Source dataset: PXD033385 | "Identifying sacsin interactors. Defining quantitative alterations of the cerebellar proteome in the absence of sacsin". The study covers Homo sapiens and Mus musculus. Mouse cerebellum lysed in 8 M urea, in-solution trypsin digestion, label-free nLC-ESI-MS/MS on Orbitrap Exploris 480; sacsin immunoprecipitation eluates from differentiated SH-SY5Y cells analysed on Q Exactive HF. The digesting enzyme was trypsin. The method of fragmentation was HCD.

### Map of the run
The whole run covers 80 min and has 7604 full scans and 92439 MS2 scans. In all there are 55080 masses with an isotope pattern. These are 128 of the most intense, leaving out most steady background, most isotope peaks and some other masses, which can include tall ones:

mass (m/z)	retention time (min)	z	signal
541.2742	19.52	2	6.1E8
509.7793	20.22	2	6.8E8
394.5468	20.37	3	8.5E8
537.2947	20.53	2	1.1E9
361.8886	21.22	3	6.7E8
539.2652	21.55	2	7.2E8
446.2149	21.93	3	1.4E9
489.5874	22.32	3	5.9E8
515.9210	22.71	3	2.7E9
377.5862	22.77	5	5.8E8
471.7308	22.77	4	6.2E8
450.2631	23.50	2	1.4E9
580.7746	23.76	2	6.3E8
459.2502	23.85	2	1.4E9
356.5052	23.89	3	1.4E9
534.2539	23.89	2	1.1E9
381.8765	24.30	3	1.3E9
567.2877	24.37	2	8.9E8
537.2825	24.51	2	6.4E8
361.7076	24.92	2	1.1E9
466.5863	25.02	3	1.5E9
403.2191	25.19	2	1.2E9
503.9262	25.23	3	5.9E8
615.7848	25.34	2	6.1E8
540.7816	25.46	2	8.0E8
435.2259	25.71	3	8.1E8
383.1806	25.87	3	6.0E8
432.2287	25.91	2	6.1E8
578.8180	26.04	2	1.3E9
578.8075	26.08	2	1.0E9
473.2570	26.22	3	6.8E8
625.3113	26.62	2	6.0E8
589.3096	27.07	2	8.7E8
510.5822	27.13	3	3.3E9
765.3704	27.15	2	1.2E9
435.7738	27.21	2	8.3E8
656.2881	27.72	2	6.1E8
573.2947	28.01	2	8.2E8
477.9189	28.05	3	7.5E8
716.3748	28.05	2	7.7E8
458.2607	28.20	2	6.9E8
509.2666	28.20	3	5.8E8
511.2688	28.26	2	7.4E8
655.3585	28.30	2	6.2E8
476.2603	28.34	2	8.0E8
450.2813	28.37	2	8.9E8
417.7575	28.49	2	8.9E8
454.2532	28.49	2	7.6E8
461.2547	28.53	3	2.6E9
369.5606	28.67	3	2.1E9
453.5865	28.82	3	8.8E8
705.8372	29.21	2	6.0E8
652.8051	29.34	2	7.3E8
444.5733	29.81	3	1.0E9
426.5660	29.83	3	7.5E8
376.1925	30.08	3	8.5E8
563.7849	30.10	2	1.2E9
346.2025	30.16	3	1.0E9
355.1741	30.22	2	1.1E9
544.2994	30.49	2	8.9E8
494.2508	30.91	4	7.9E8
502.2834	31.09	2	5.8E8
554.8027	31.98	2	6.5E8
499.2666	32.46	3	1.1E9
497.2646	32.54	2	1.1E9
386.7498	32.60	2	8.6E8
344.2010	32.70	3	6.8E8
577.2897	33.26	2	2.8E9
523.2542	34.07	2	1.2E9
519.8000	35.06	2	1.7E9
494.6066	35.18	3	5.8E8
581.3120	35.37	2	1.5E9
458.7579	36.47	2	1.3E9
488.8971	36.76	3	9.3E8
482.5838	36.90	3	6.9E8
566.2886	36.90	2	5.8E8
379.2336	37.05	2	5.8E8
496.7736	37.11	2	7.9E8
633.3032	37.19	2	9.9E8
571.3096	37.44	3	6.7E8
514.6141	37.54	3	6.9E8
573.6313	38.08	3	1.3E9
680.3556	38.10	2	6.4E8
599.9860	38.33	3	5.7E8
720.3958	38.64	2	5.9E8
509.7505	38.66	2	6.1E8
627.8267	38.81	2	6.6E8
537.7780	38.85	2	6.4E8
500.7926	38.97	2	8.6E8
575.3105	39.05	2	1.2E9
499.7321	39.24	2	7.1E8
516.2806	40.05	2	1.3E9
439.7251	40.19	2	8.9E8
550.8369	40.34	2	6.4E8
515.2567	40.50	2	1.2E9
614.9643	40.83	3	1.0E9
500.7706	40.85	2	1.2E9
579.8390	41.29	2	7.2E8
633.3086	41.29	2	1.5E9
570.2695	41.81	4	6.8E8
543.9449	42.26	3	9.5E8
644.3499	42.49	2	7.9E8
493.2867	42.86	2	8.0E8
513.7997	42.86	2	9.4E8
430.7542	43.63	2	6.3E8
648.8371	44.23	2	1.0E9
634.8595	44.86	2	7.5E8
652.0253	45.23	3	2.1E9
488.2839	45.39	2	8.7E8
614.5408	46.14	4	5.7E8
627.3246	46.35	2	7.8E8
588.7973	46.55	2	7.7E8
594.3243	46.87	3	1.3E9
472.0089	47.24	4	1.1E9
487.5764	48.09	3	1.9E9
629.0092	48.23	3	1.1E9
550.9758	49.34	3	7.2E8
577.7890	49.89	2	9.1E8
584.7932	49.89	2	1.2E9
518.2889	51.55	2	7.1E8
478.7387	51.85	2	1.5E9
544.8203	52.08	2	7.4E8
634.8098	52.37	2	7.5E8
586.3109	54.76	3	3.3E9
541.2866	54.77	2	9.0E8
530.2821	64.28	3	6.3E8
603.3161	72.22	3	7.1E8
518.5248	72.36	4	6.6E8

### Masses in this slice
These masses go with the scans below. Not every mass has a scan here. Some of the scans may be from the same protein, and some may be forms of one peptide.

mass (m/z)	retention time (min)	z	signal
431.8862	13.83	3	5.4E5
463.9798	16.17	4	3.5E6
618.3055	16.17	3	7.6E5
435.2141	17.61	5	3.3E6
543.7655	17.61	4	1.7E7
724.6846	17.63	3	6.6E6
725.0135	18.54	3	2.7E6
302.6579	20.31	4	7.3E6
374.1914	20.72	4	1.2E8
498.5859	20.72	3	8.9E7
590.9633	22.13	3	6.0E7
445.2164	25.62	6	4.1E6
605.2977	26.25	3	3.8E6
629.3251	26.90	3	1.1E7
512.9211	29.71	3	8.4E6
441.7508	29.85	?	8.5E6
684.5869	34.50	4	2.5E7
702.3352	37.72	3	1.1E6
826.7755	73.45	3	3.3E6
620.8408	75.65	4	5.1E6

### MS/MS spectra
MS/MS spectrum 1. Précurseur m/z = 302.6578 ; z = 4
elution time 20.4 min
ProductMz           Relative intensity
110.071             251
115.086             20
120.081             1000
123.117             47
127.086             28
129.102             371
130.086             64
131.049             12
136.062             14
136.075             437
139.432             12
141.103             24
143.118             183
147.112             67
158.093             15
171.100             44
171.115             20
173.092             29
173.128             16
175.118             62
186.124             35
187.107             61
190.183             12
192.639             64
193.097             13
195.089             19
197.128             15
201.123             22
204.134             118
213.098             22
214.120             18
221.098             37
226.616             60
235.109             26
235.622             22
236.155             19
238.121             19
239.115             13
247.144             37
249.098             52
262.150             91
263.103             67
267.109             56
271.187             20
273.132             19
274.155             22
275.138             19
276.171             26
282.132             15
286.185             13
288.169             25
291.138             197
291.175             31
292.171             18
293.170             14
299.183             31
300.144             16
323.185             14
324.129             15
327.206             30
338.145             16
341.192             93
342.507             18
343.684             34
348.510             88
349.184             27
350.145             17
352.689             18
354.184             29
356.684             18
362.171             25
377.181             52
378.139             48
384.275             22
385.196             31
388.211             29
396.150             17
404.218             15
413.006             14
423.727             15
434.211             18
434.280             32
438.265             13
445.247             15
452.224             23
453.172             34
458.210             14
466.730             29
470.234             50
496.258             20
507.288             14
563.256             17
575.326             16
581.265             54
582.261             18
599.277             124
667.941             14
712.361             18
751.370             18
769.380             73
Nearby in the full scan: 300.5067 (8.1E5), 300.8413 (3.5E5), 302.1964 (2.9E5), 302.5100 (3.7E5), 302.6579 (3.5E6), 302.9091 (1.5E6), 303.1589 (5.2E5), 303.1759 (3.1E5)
Peaks accounted for: y1 = 147.112 | y2 = 204.134 | y3 = 341.192 | y3++ = 171.100 | y4 = 470.234 | y4++ = 235.622 | y5 = 599.277 | y5++ = 300.144 | y6 = 712.361 | y6++ = 356.684 | y6+++ = 238.121 | y7 = 769.380 | y7++ = 385.196 | y8++ = 466.730 | y9+++ = 354.184 | b2 = 276.171 | b4 = 496.258 | b7++ = 434.211 | y1-H2O = 129.102 | y1-NH3 = 130.086 | y2-H2O = 186.124 | y2-NH3 = 187.107 | y3-H2O = 323.185 | y4-H2O = 452.224 | y4-H2O++ = 226.616 | y5-H2O = 581.265 | y5-H2O++ = 291.138 | y7-H2O = 751.370 | y8-NH3++ = 458.210 | int HG = 195.089 | int EH-CO = 239.115 | int EH-H2O = 249.098 | int EH = 267.109 | int EHG = 324.129 | int KYG = 349.184 | int EEH-H2O = 378.139 | int EEH = 396.150 | int EEHG = 453.172 | imm H = 110.071 | imm F = 120.081 | imm Y = 136.075
Proposed sequence: FKYGIEEHGK [0.99]
Protein: Gap junction alpha-1 protein (Gja1, P23242)

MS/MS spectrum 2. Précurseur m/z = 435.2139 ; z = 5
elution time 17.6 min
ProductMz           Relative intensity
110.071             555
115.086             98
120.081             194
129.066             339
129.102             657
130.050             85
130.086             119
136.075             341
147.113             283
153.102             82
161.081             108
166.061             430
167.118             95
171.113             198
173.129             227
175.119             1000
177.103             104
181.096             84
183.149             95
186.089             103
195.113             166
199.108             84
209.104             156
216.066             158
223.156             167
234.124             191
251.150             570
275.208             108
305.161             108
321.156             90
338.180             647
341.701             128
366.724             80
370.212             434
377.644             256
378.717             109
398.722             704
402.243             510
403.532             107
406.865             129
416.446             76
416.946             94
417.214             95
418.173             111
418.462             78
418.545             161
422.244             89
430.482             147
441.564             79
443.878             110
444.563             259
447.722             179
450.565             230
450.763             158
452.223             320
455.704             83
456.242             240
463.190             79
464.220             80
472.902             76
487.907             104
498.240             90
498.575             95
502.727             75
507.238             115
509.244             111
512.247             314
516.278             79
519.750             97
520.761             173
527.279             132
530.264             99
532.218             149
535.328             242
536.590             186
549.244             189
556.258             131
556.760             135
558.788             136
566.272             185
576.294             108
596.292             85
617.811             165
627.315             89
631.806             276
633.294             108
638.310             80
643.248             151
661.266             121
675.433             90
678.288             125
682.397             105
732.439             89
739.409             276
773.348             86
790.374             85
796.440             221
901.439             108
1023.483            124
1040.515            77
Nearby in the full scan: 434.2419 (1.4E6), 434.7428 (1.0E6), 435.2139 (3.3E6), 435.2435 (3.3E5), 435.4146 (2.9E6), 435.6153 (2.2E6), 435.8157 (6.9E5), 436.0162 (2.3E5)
Peaks accounted for: y1 = 175.119 | y2 = 338.180 | y3 = 452.223 | y4 = 566.272 | b2 = 251.150 | b8++ = 447.722 | b9 = 1023.483 | b9++ = 512.247 | b10++ = 576.294 | b12+++ = 450.565 | y2-NH3 = 321.156 | y2-NH3++ = 161.081 | y4-NH3 = 549.244 | y5-NH3 = 678.288 | y8-NH3++ = 502.727 | a2 = 223.156 | int EKPT = 456.242 | imm H = 110.071 | imm Y = 136.075
Proposed sequence: IHVDRGSEEKPTQENNYR [0.99]
Protein: Sodium-dependent phosphate transporter 2 (Slc20a2, Q80UP8)
Another precursor seems to contribute: AGGFLM(ox)KK (2+, m/z 434.24): b2 = 129.066 | y1 = 147.113 | b3 = 186.089 | y2 = 275.208 | y3 = 422.244 | y4 = 535.328 | y5 = 682.397 | y7 = 796.440

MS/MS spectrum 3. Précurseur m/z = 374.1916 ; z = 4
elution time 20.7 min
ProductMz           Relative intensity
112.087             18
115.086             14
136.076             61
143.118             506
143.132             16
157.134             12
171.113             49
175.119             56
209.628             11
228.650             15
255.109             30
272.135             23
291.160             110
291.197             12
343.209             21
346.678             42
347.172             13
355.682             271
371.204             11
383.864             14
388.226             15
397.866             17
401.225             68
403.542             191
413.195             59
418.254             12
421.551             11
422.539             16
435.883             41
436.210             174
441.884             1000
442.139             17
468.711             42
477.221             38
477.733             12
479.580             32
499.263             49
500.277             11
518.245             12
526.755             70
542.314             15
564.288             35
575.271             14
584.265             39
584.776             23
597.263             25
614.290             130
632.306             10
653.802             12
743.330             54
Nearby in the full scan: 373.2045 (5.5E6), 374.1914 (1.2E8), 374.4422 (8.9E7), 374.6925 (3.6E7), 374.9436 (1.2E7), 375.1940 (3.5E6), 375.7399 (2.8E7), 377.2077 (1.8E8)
Peaks accounted for: y1 = 175.119 | y3 = 418.254 | y3++ = 209.628 | y4++ = 291.160 | y5++ = 355.682 | y6++ = 413.195 | y7++ = 477.221 | y8++ = 526.755 | y9+++ = 403.542 | y10+++ = 441.884 | y11+++ = 479.580 | b2 = 171.113 | y3-NH3 = 401.225 | y4-NH3 = 564.288 | y5-H2O++ = 346.678 | y5-NH3++ = 347.172 | y7-NH3++ = 468.711 | y8-NH3++ = 518.245 | y10-NH3++ = 653.802 | a2 = 143.118 | int DR = 272.135 | int DRV = 371.204 | int DRVQ = 499.263 | imm R-NH3 = 112.087 | imm Y = 136.076
Proposed sequence: GLDRVQDEYSRR [0.99]
Protein: Synaptic vesicle glycoprotein 2A (Sv2a, Q9JIS5)

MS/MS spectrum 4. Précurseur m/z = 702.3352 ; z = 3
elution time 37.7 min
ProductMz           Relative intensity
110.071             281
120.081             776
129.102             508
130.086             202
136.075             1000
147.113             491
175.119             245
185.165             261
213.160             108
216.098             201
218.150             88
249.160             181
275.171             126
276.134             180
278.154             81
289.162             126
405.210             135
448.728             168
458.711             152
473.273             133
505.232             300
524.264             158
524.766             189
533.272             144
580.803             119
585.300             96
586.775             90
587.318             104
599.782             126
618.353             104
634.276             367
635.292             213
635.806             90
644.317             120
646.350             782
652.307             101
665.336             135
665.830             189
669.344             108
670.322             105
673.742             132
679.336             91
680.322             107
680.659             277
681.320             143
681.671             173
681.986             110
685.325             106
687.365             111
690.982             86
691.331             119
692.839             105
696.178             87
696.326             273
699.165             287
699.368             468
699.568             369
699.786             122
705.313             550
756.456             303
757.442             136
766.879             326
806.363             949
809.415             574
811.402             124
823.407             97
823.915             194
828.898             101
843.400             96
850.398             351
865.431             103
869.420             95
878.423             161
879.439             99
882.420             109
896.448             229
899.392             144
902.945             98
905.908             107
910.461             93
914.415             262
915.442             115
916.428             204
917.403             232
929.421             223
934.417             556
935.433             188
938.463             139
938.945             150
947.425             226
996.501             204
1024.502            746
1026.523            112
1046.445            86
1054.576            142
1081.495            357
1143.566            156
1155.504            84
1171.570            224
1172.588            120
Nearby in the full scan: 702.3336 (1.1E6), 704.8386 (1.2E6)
Peaks accounted for: y1 = 175.119 | y2 = 289.162 | y4 = 505.232 | y5 = 634.276 | y6 = 705.313 | y7 = 806.363 | y8 = 934.417 | y9 = 1081.495 | b5 = 533.272 | b6 = 646.350 | b7 = 809.415 | b7++ = 405.210 | b8 = 896.448 | b8++ = 448.728 | b9 = 1024.502 | b10 = 1171.570 | y8-NH3 = 917.403 | y8-H2O++ = 458.711 | b8-H2O = 878.423 | a6 = 618.353 | precursor-H2O+++ = 696.326 | int SQ = 216.098 | int QF = 276.134 | imm F = 120.081 | imm Y = 136.075
Proposed sequence: RSTSTLYSQFQTAESENR [0.99]
Protein: Myotubularin-related protein 5 (Sbf1, Q6ZPE2)

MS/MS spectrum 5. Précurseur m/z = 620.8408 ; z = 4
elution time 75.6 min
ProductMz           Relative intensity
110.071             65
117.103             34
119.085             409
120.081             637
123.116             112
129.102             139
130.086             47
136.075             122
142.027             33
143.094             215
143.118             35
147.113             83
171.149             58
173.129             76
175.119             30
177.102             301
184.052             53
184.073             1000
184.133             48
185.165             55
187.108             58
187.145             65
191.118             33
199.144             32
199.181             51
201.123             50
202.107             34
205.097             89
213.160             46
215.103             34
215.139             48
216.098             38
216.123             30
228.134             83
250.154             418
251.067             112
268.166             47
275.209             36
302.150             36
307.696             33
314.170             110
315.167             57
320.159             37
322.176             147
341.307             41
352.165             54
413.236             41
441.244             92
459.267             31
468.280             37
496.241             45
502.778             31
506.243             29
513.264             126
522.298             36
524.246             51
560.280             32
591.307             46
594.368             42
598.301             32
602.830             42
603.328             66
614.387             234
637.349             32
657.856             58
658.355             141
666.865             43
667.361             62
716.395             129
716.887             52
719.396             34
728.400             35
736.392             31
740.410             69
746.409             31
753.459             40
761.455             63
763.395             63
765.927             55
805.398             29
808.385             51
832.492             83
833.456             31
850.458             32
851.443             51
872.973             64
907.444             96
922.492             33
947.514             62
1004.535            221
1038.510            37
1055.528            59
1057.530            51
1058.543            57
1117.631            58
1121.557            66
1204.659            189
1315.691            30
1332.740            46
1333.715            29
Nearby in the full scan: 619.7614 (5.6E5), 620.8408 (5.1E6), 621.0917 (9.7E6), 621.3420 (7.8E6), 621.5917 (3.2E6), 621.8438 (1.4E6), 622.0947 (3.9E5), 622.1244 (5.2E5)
Peaks accounted for: y1 = 147.113 | y2 = 275.209 | y5 = 614.387 | y5++ = 307.696 | y6 = 761.455 | y7 = 832.492 | y8 = 947.514 | y9 = 1004.535 | y9++ = 502.778 | y10 = 1117.631 | y11 = 1204.659 | y11++ = 602.830 | y12 = 1332.740 | y12++ = 666.865 | y13++ = 716.395 | y14++ = 765.927 | y16++ = 872.973 | b2 = 205.097 | b3 = 352.165 | b5 = 524.246 | b7 = 736.392 | b8 = 851.443 | y1-H2O = 129.102 | y1-NH3 = 130.086 | y12-NH3 = 1315.691 | y12-H2O++ = 657.856 | y12-NH3++ = 658.355 | b5-H2O = 506.243 | a2 = 177.102 | int FAT-H2O = 302.150 | int VDV = 314.170 | int VQS = 315.167 | int FAT = 320.159 | int VDVV = 413.236 | int PELK = 468.280 | imm F = 120.081 | y12++ M+1 = 667.361
Proposed sequence: GFFATLVDVVVQSLGDAFPELKK [0.99]
Protein: Alanine--tRNA ligase, cytoplasmic (Aars1, Q8BGQ7)

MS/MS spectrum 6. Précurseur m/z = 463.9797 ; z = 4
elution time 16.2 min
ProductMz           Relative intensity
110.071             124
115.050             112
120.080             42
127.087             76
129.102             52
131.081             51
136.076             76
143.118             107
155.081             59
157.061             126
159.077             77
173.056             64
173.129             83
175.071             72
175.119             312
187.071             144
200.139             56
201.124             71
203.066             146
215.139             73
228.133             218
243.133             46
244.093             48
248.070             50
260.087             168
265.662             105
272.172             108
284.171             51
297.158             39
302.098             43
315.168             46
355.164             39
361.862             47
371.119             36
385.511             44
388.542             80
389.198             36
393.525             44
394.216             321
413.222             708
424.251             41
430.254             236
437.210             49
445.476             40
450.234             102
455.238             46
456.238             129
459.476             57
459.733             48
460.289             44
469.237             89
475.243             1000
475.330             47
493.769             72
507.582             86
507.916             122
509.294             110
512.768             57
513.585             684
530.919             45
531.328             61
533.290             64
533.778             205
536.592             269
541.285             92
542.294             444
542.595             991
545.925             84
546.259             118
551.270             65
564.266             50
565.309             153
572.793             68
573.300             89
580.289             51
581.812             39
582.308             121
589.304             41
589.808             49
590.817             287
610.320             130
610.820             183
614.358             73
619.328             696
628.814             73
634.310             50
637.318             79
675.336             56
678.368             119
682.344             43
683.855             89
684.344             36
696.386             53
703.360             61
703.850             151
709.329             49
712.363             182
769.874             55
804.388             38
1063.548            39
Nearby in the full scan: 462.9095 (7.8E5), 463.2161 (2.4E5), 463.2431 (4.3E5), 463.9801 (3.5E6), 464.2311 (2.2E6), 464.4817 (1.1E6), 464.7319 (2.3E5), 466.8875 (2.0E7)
Peaks accounted for: y1 = 175.119 | y4++ = 265.662 | y9++ = 493.769 | y10++ = 542.294 | y10+++ = 361.862 | y11++ = 590.817 | y11+++ = 394.216 | y12++ = 619.328 | y12+++ = 413.222 | y13++ = 683.855 | y13+++ = 456.238 | y14++ = 712.363 | y14+++ = 475.243 | y15++ = 769.874 | y15+++ = 513.585 | y16+++ = 542.595 | y17+++ = 580.289 | b2 = 115.050 | b3 = 228.133 | b4 = 315.168 | y10-H2O++ = 533.290 | y10-NH3++ = 533.778 | y11-H2O++ = 581.812 | y11-NH3++ = 582.308 | y12-H2O++ = 610.320 | y12-NH3++ = 610.820 | y13-NH3++ = 675.336 | y14-H2O++ = 703.360 | y14-NH3++ = 703.850 | y16-H2O++ = 804.388 | b4-H2O = 297.158 | a3 = 200.139 | precursor-H2O++++ = 459.476 | int GP-CO = 127.087 | int GP = 155.081 | int GE-CO = 159.077 | int DG = 173.056 | int LS-CO = 173.129 | int SD-CO = 175.071 | int GE = 187.071 | int LS = 201.124 | int SD = 203.066 | int GEG = 244.093 | int SDG = 260.087 | int DGE = 302.098
Proposed sequence: GGLSDGEGPPGGRGEAQRR [0.99]
Protein: Synaptic vesicle glycoprotein 2A (Sv2a, Q9JIS5)

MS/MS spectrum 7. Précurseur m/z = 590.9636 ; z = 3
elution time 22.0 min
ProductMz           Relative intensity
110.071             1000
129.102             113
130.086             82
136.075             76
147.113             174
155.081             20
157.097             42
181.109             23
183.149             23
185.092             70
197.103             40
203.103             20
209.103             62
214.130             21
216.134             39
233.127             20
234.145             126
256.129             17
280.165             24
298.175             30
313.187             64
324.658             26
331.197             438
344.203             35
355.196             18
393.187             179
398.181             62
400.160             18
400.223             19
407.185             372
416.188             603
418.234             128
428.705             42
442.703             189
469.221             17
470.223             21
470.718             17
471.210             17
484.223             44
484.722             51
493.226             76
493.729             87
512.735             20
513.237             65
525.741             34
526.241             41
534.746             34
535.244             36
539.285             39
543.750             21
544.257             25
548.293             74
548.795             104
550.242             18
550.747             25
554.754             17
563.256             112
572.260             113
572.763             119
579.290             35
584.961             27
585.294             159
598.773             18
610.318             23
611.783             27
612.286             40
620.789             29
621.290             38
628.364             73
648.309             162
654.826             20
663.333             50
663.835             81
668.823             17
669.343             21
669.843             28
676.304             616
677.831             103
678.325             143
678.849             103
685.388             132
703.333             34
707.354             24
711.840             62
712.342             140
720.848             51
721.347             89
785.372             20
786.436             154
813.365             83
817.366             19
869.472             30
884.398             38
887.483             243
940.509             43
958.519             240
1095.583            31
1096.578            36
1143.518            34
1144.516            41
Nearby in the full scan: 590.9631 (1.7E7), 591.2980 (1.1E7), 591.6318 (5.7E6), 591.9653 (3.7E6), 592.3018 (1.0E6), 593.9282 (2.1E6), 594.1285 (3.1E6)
Peaks accounted for: y1 = 147.113 | y2 = 234.145 | y3 = 331.197 | y4 = 418.234 | y6 = 628.364 | y7 = 685.388 | y8 = 786.436 | y9 = 887.483 | y10 = 958.519 | y11 = 1095.583 | y11++ = 548.293 | b2 = 214.130 | b4 = 416.188 | b5 = 513.237 | b6 = 676.304 | b7 = 813.365 | b7++ = 407.185 | b8 = 884.398 | b8++ = 442.703 | b9++ = 493.226 | b10++ = 543.750 | b11 = 1143.518 | b11++ = 572.260 | b12++ = 620.789 | b14++ = 720.848 | y1-H2O = 129.102 | y1-NH3 = 130.086 | y2-H2O = 216.134 | y3-H2O = 313.187 | y3-H2O++ = 157.097 | y4-H2O = 400.223 | y9-H2O = 869.472 | y10-H2O = 940.509 | y11-H2O++ = 539.285 | y13-H2O++ = 669.343 | y13-NH3++ = 669.843 | b2-NH3 = 197.103 | b4-H2O = 398.181 | b9-H2O++ = 484.223 | b10-H2O++ = 534.746 | b11-H2O++ = 563.256 | b12-H2O++ = 611.783 | b13-NH3++ = 668.823 | b14-H2O++ = 711.840 | a6 = 648.309 | a7 = 785.372 | precursor-H2O+++ = 584.961 | int GP = 155.081 | int HA-CO = 181.109 | int SP = 185.092 | int TT = 203.103 | int HA = 209.103 | int TGP = 256.129 | int PLS-H2O = 280.165 | int PLS = 298.175 | int GPLS = 355.196 | int PYHA = 469.221 | imm H = 110.071 | imm Y = 136.075 | b9-H2O++ M+1 = 484.722 | b9++ M+1 = 493.729 | b10-H2O++ M+1 = 535.244 | b11++ M+1 = 572.763 | b12-H2O++ M+1 = 612.286 | b12++ M+1 = 621.290 | b14++ M+1 = 721.347 | y11 M+1 = 1096.578 | b11 M+1 = 1144.516
Proposed sequence: GRSDPYHATTGPLSPSK [0.99]
Protein: Gap junction alpha-1 protein (Gja1, P23242)

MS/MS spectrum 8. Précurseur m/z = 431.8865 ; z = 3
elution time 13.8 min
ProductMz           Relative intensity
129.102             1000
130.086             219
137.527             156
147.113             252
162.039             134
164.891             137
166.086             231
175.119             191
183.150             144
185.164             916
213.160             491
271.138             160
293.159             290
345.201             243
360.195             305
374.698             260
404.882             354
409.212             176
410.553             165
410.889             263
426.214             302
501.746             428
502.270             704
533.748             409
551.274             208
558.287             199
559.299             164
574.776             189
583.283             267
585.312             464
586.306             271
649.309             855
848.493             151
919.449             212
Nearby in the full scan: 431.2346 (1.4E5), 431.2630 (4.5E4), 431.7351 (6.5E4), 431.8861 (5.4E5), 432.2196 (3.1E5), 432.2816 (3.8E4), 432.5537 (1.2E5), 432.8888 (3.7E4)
Peaks accounted for: y1 = 147.113 | y6++ = 345.201 | y8 = 919.449 | y9++ = 533.748 | y10++ = 583.283 | y1-H2O = 129.102 | y1-NH3 = 130.086 | y9-CH4SO++ = 501.746 | y10-NH3++ = 574.776 | precursor-CH4SO+++ = 410.553 | precursor-NH3+++ = 426.214
Proposed sequence: KVM(ox)DDLDRASK [0.99]
Protein: Alanine--tRNA ligase, cytoplasmic (Aars1, Q8BGQ7)

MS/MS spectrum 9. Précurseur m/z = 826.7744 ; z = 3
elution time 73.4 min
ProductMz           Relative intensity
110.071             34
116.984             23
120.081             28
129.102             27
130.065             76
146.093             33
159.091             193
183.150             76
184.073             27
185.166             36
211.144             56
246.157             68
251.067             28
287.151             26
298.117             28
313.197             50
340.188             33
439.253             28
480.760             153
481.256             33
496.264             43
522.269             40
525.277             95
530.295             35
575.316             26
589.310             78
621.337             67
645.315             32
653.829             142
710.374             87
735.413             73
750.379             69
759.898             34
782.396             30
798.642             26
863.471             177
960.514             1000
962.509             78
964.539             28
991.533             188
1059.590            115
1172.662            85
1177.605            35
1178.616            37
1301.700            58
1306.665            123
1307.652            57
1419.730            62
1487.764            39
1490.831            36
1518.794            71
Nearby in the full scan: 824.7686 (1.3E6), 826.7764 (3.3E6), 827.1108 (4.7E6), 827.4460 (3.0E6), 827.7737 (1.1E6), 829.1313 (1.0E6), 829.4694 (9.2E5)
Peaks accounted for: y2 = 246.157 | y4 = 522.269 | y5 = 621.337 | y6 = 750.379 | y8 = 960.514 | y8++ = 480.760 | y9 = 1059.590 | y9++ = 530.295 | y10 = 1172.662 | y11 = 1301.700 | y12 = 1487.764 | b3 = 313.197 | b5 = 525.277 | b7 = 735.413 | b8 = 863.471 | b9 = 991.533 | b9++ = 496.264 | b10 = 1177.605 | b10++ = 589.310 | b11 = 1306.665 | b11++ = 653.829 | b12 = 1419.730 | b12++ = 710.374 | b13 = 1518.794 | b13++ = 759.898 | b11-NH3++ = 645.315 | a2 = 129.102 | int PL-CO = 183.150 | int PL = 211.144 | int PIE = 340.188 | int ELVP = 439.253 | imm F = 120.081 | imm W = 159.091 | b10 M+1 = 1178.616
Proposed sequence: GVRPDPLQQWELVPIEVFEAR [0.99]
Protein: Myotubularin-related protein 5 (Sbf1, Q6ZPE2)

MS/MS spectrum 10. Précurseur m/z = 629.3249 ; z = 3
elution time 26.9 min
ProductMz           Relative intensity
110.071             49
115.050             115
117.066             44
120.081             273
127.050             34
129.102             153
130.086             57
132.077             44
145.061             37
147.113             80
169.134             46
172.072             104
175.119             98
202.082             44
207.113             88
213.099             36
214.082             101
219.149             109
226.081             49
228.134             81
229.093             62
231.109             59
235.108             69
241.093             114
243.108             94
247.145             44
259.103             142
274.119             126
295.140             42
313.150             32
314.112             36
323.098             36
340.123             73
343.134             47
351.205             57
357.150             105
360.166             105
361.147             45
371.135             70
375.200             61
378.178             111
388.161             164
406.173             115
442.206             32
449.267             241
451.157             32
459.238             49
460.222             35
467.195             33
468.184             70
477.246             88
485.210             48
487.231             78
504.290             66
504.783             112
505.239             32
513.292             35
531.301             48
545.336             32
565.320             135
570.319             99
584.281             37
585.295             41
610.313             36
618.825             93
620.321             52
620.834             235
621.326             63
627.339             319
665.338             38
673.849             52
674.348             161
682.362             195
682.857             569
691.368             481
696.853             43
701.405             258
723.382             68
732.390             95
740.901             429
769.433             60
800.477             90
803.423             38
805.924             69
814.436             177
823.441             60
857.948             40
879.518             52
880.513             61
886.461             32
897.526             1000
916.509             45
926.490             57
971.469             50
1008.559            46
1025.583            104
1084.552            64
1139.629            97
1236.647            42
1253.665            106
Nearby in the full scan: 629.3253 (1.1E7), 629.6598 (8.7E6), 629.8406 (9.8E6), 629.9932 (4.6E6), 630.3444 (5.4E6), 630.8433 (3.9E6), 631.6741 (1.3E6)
Peaks accounted for: y1 = 147.113 | y5 = 375.200 | y6 = 531.301 | y8 = 701.405 | y8++ = 351.205 | y9 = 800.477 | y10 = 897.526 | y10++ = 449.267 | y11 = 1025.583 | y11++ = 513.292 | y12 = 1139.629 | y12++ = 570.319 | y13 = 1253.665 | y13++ = 627.339 | y14++ = 691.368 | y15++ = 740.901 | y16++ = 814.436 | y17++ = 857.948 | y18++ = 886.461 | b2 = 115.050 | b3 = 172.072 | b4 = 259.103 | b5 = 406.173 | b6 = 505.239 | y1-H2O = 129.102 | y1-NH3 = 130.086 | y11-NH3 = 1008.559 | y11-NH3++ = 504.783 | y13-NH3 = 1236.647 | y13-NH3++ = 618.825 | y14-NH3++ = 682.857 | y15-NH3++ = 732.390 | y16-NH3++ = 805.924 | b4-H2O = 241.093 | b5-H2O = 388.161 | b6-H2O = 487.231 | a4 = 231.109 | a5 = 378.178 | a6 = 477.246 | int GS-CO = 117.066 | int GS-H2O = 127.050 | int GS = 145.061 | int GGS = 202.082 | int SF-CO = 207.113 | int FV-CO = 219.149 | int VQ = 228.134 | int NN = 229.093 | int SF = 235.108 | int QN = 243.108 | int FV = 247.145 | int QNN = 357.150 | int QNNQ = 485.210 | imm F = 120.081
Proposed sequence: GGGSFVQNNQPVGLRGGGGK [0.99]
Protein: Kinesin-1 heavy chain (Kif5b, Q61768)

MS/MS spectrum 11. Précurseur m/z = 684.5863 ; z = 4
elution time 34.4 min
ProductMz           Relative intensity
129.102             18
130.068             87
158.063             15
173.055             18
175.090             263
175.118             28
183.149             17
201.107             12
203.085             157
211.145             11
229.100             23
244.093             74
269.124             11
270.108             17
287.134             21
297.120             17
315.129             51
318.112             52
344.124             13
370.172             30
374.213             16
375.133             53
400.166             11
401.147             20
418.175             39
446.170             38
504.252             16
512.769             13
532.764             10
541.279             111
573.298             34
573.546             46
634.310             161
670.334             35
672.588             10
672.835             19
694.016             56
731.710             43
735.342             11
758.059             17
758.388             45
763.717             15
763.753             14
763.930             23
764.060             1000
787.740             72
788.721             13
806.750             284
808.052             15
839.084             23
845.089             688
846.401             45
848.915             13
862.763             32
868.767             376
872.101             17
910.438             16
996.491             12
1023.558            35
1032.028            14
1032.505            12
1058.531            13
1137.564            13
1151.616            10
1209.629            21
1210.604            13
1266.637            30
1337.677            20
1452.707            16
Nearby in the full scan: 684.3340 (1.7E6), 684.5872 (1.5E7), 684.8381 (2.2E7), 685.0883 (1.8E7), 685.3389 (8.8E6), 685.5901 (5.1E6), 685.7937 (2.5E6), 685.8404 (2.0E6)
Peaks accounted for: y1 = 175.118 | y3 = 374.213 | y10++ = 512.769 | y11++ = 541.279 | y12 = 1210.604 | y13++ = 634.310 | y15++ = 735.342 | y18++ = 848.915 | y21+++ = 670.334 | y22+++ = 694.016 | y23+++ = 731.710 | y24+++ = 764.060 | y25+++ = 787.740 | y26++ = 1209.629 | y26+++ = 806.750 | y27+++ = 845.089 | y28+++ = 868.767 | b2 = 203.085 | b3 = 318.112 | b4 = 375.133 | b5 = 446.170 | y9-NH3 = 910.438 | y10-NH3++ = 504.252 | y11-NH3++ = 532.764 | y21-NH3++ = 996.491 | a2 = 175.090 | a5 = 418.175 | int DG = 173.055 | int PL-CO = 183.149 | int PL = 211.145 | int ADG = 244.093 | int ADGA = 315.129
Proposed sequence: MADGAPLAGVRGGLSDGEGPPGGRGEAQR [0.99]
Protein: Synaptic vesicle glycoprotein 2A (Sv2a, Q9JIS5)

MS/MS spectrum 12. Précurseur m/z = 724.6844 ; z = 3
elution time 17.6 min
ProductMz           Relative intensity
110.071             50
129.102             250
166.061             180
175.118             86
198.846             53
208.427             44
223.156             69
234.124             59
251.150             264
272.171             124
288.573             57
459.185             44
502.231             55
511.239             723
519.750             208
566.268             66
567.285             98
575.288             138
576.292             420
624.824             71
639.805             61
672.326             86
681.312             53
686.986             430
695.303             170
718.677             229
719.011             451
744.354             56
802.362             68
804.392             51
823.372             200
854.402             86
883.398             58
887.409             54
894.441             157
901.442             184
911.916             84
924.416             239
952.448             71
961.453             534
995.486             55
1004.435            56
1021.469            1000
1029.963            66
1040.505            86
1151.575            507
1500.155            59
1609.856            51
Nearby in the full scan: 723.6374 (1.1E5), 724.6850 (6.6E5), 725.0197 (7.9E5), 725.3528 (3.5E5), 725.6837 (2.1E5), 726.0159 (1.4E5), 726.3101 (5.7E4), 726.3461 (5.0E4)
The same neutral mass as scan 2, at another charge and at about the same time. Recurring here: that scan's b2, b10++, y1 and y4.
Peaks accounted for: y1 = 175.118 | y4 = 566.268 | y5 = 695.303 | y6 = 823.372 | y7 = 924.416 | y8 = 1021.469 | y8++ = 511.239 | y9++ = 575.288 | y10++ = 639.805 | y14++ = 854.402 | y15++ = 911.916 | y16++ = 961.453 | y17+++ = 686.986 | b2 = 251.150 | b8 = 894.441 | b10 = 1151.575 | b10++ = 576.292 | b11++ = 624.824 | y8-NH3 = 1004.435 | y8-H2O++ = 502.231 | y16-H2O++ = 952.448 | b10-H2O++ = 567.285 | a2 = 223.156 | precursor-H2O+++ = 718.677 | precursor-NH3+++ = 719.011 | imm H = 110.071
Proposed sequence: IHVDRGSEEKPTQENNYR [0.99]
Protein: Sodium-dependent phosphate transporter 2 (Slc20a2, Q80UP8)

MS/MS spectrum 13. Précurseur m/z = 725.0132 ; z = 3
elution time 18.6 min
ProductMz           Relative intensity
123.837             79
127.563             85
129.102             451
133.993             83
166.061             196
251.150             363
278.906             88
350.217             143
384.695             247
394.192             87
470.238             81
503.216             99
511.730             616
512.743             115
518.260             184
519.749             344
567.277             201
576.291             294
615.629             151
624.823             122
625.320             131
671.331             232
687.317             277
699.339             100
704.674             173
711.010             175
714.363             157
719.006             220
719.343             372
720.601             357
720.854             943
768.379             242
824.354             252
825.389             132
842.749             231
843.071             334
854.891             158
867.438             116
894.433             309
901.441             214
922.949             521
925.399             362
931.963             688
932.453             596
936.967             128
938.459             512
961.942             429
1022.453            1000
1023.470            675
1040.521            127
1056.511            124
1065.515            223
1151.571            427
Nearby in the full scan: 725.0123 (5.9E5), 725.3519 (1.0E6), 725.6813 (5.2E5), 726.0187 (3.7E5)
Compared with scan 2, this peptide measures about 0.98 Da heavier. Shared peaks include that scan's b2, b9 and b10++.
Peaks accounted for: y6 = 824.354 | y7 = 925.399 | y8 = 1022.453 | y8++ = 511.730 | y14++ = 854.891 | y16++ = 961.942 | y17+++ = 687.317 | b2 = 251.150 | b3 = 350.217 | b8 = 894.433 | b9 = 1023.470 | b10 = 1151.571 | b10++ = 576.291 | b11++ = 624.823 | y8-NH3++ = 503.216 | b10-H2O++ = 567.277 | precursor-H2O+++ = 719.006 | precursor-NH3+++ = 719.343 | b11++ M+1 = 625.320
Proposed sequence: IHVDRGSEEKPTQEN(deam)NYR [0.55]; IHVDRGSEEKPTQENN(deam)YR [0.20]; IHVDRGSEEKPTQ(deam)ENNYR [0.15]
Protein: Sodium-dependent phosphate transporter 2 (Slc20a2, Q80UP8)

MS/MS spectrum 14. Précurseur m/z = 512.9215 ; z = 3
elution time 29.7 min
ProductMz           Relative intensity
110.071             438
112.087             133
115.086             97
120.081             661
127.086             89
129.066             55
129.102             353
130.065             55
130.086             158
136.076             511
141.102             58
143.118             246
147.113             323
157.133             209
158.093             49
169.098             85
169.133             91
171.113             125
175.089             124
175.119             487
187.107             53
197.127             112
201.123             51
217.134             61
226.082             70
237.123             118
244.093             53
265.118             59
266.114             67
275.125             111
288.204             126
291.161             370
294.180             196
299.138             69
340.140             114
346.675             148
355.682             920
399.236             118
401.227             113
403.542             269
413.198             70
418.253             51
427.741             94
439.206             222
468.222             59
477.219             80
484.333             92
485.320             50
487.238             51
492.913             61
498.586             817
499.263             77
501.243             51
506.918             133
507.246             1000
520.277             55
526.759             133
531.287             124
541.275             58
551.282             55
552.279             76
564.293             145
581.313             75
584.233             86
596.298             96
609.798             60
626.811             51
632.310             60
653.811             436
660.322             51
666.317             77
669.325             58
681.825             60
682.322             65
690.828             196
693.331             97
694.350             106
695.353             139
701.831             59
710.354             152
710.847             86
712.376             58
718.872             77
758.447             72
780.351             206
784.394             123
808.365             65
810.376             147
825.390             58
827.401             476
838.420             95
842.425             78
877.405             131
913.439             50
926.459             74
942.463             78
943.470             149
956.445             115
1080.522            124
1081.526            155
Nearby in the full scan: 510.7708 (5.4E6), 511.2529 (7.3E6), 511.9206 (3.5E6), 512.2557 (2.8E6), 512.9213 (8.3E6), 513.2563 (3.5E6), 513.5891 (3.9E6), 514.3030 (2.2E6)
Peaks accounted for: y1 = 175.119 | y3 = 418.253 | y4 = 581.313 | y4++ = 291.161 | y5 = 710.354 | y5++ = 355.682 | y6 = 825.390 | y6++ = 413.198 | y7++ = 477.219 | y8++ = 526.759 | y9+++ = 403.542 | y11++ = 718.872 | b6 = 712.376 | b7 = 827.401 | b8 = 956.445 | b11++ = 681.825 | y1-NH3 = 158.093 | y3-NH3 = 401.227 | y4-NH3 = 564.293 | y5-NH3 = 693.331 | y5-H2O++ = 346.675 | y6-NH3 = 808.365 | y9-NH3++ = 596.298 | y10-NH3++ = 653.811 | b4-NH3 = 468.222 | b6-NH3 = 695.353 | b7-NH3 = 810.376 | precursor-H2O+++ = 506.918 | precursor-NH3+++ = 507.246 | int QD = 244.093 | int DRVQ = 499.263 | imm R-NH3 = 112.087 | imm Y = 136.076 | b11++ M+1 = 682.322
Proposed sequence: (carb)-GLDRVQDEYSRR [0.35]; other [0.65]
Protein: Synaptic vesicle glycoprotein 2A (Sv2a, Q9JIS5), if the peptide is right

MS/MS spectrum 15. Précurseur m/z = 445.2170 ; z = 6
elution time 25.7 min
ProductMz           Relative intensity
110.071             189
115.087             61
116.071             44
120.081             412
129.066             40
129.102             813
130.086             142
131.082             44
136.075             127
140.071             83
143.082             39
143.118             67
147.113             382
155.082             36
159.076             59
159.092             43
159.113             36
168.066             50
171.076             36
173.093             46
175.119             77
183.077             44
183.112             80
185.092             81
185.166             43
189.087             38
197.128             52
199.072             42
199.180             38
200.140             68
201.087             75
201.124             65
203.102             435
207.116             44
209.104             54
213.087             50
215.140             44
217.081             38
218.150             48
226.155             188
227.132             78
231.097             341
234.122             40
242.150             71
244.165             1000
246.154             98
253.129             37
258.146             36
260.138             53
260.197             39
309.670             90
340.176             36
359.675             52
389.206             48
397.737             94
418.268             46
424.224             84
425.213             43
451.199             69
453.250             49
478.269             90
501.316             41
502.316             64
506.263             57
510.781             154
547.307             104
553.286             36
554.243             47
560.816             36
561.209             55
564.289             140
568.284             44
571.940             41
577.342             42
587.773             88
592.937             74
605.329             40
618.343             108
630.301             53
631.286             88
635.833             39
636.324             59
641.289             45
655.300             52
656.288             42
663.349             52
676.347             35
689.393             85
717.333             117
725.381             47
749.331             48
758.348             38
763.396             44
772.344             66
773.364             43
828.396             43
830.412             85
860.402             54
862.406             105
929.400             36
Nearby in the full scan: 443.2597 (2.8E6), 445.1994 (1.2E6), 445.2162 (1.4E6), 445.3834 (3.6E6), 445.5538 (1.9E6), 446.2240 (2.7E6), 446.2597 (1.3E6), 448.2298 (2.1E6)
Peaks accounted for: y1 = 147.113 | y2 = 244.165 | y10++ = 635.833 | y10+++ = 424.224 | y14+++ = 592.937 | b6 = 564.289 | b7 = 663.349 | b8++ = 389.206 | b12++ = 641.289 | y1-H2O = 129.102 | y1-NH3 = 130.086 | y2-H2O = 226.155 | b14-H2O++ = 758.348 | imm H = 110.071 | imm F = 120.081
Proposed sequence: LAHGGQVNLDM(ox)EDHRDEDFVKPK [0.90]
Protein: NSFL1 cofactor p47 (Nsfl1c, Q9CZ44)

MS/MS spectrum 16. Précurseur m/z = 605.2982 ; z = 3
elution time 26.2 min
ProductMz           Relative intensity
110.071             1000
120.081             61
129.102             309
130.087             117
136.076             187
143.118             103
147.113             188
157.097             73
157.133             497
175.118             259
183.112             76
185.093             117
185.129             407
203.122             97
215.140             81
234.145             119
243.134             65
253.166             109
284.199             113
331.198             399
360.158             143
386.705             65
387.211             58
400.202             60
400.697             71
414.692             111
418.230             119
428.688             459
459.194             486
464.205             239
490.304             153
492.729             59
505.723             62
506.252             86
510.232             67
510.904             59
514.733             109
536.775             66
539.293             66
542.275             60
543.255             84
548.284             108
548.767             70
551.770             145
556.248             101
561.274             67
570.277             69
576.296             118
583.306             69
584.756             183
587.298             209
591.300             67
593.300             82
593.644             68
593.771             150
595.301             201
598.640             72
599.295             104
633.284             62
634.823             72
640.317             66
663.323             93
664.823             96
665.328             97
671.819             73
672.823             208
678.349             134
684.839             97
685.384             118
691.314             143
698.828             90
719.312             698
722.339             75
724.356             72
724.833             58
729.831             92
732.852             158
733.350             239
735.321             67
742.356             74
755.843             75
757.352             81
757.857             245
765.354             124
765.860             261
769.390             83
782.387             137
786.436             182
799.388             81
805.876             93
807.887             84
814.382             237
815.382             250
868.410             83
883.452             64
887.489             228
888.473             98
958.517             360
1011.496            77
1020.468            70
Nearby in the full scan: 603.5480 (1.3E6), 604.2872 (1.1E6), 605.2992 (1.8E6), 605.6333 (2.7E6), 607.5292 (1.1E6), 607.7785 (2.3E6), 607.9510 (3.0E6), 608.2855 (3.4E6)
Against scan 7, this peptide measures about 43.00 Da heavier. Recurring here: scan 7's y2, y3, y4, y7, y8, y9, y10 and y11++. Shifted by that mass, divided by the ion's charge: that scan's b4 to 459.194, b5 to 556.248, b6 to 719.312, b7++ to 428.688, b8++ to 464.205.
Peaks accounted for: y1 = 147.113 | y2 = 234.145 | y3 = 331.198 | y4 = 418.230 | y7 = 685.384 | y8 = 786.436 | y9 = 887.489 | y10 = 958.517 | y11++ = 548.284 | y13++ = 678.349 | b4 = 459.194 | b5 = 556.248 | b6 = 719.312 | b6++ = 360.158 | b7++ = 428.688 | b8++ = 464.205 | b9++ = 514.733 | b11++ = 593.771 | b13++ = 698.828 | b14++ = 742.356 | y1-H2O = 129.102 | y1-NH3 = 130.087 | y3-H2O++ = 157.097 | y11-H2O++ = 539.293 | b9-H2O++ = 505.723 | b11-H2O++ = 584.756 | b12-H2O++ = 633.284 | b14-H2O++ = 733.350 | a6 = 691.314 | precursor-H2O+++ = 599.295 | int SP = 185.093 | imm H = 110.071 | imm Y = 136.076
Proposed sequence: (carb)-GRSDPYHATTGPLSPSK [0.60]; other [0.40]
Protein: Gap junction alpha-1 protein (Gja1, P23242), if the peptide is right

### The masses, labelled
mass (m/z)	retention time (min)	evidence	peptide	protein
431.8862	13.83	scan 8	KVM(ox)DDLDRASK	Aars1
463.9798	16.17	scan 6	GGLSDGEGPPGGRGEAQRR	Sv2a
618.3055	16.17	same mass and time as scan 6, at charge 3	GGLSDGEGPPGGRGEAQRR	Sv2a
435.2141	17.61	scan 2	IHVDRGSEEKPTQENNYR	Slc20a2
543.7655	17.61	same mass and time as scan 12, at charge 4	IHVDRGSEEKPTQENNYR	Slc20a2
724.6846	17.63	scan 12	IHVDRGSEEKPTQENNYR	Slc20a2
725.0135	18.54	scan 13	IHVDRGSEEKPTQEN(deam)NYR (site uncertain)	Slc20a2
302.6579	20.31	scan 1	FKYGIEEHGK	Gja1
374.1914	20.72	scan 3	GLDRVQDEYSRR	Sv2a
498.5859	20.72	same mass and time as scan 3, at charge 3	GLDRVQDEYSRR	Sv2a
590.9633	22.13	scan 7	GRSDPYHATTGPLSPSK	Gja1
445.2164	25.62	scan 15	LAHGGQVNLDM(ox)EDHRDEDFVKPK	Nsfl1c
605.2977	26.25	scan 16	(carb)-GRSDPYHATTGPLSPSK (uncertain)	Gja1, if the peptide is right
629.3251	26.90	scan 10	GGGSFVQNNQPVGLRGGGGK	Kif5b
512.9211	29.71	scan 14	(carb)-GLDRVQDEYSRR (only a guess)	Sv2a, if the peptide is right
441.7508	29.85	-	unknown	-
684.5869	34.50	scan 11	MADGAPLAGVRGGLSDGEGPPGGRGEAQR	Sv2a
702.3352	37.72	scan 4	RSTSTLYSQFQTAESENR	Sbf1
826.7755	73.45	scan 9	GVRPDPLQQWELVPIEVFEAR	Sbf1
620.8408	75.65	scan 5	GFFATLVDVVVQSLGDAFPELKK	Aars1

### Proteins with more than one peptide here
- Scans 1 and 7: 2 peptides of Gap junction alpha-1 protein (Gja1, P23242). These scans cover residues 135-144 and 242-258 of its 382 residues. Scan 16 may belong here too.
- Scans 3, 6 and 11: 3 peptides of Synaptic vesicle glycoprotein 2A (Sv2a, Q9JIS5). These scans cover residues 33-44 and 113-142 of its 742 residues. Scan 14 may belong here too.
- Scans 4 and 9: 2 peptides of Myotubularin-related protein 5 (Sbf1, Q6ZPE2). These scans cover residues 1337-1357 and 1745-1762 of its 1867 residues.
- Scans 5 and 8: 2 peptides of Alanine--tRNA ligase, cytoplasmic (Aars1, Q8BGQ7). These scans cover residues 344-366 and 824-834 of its 968 residues.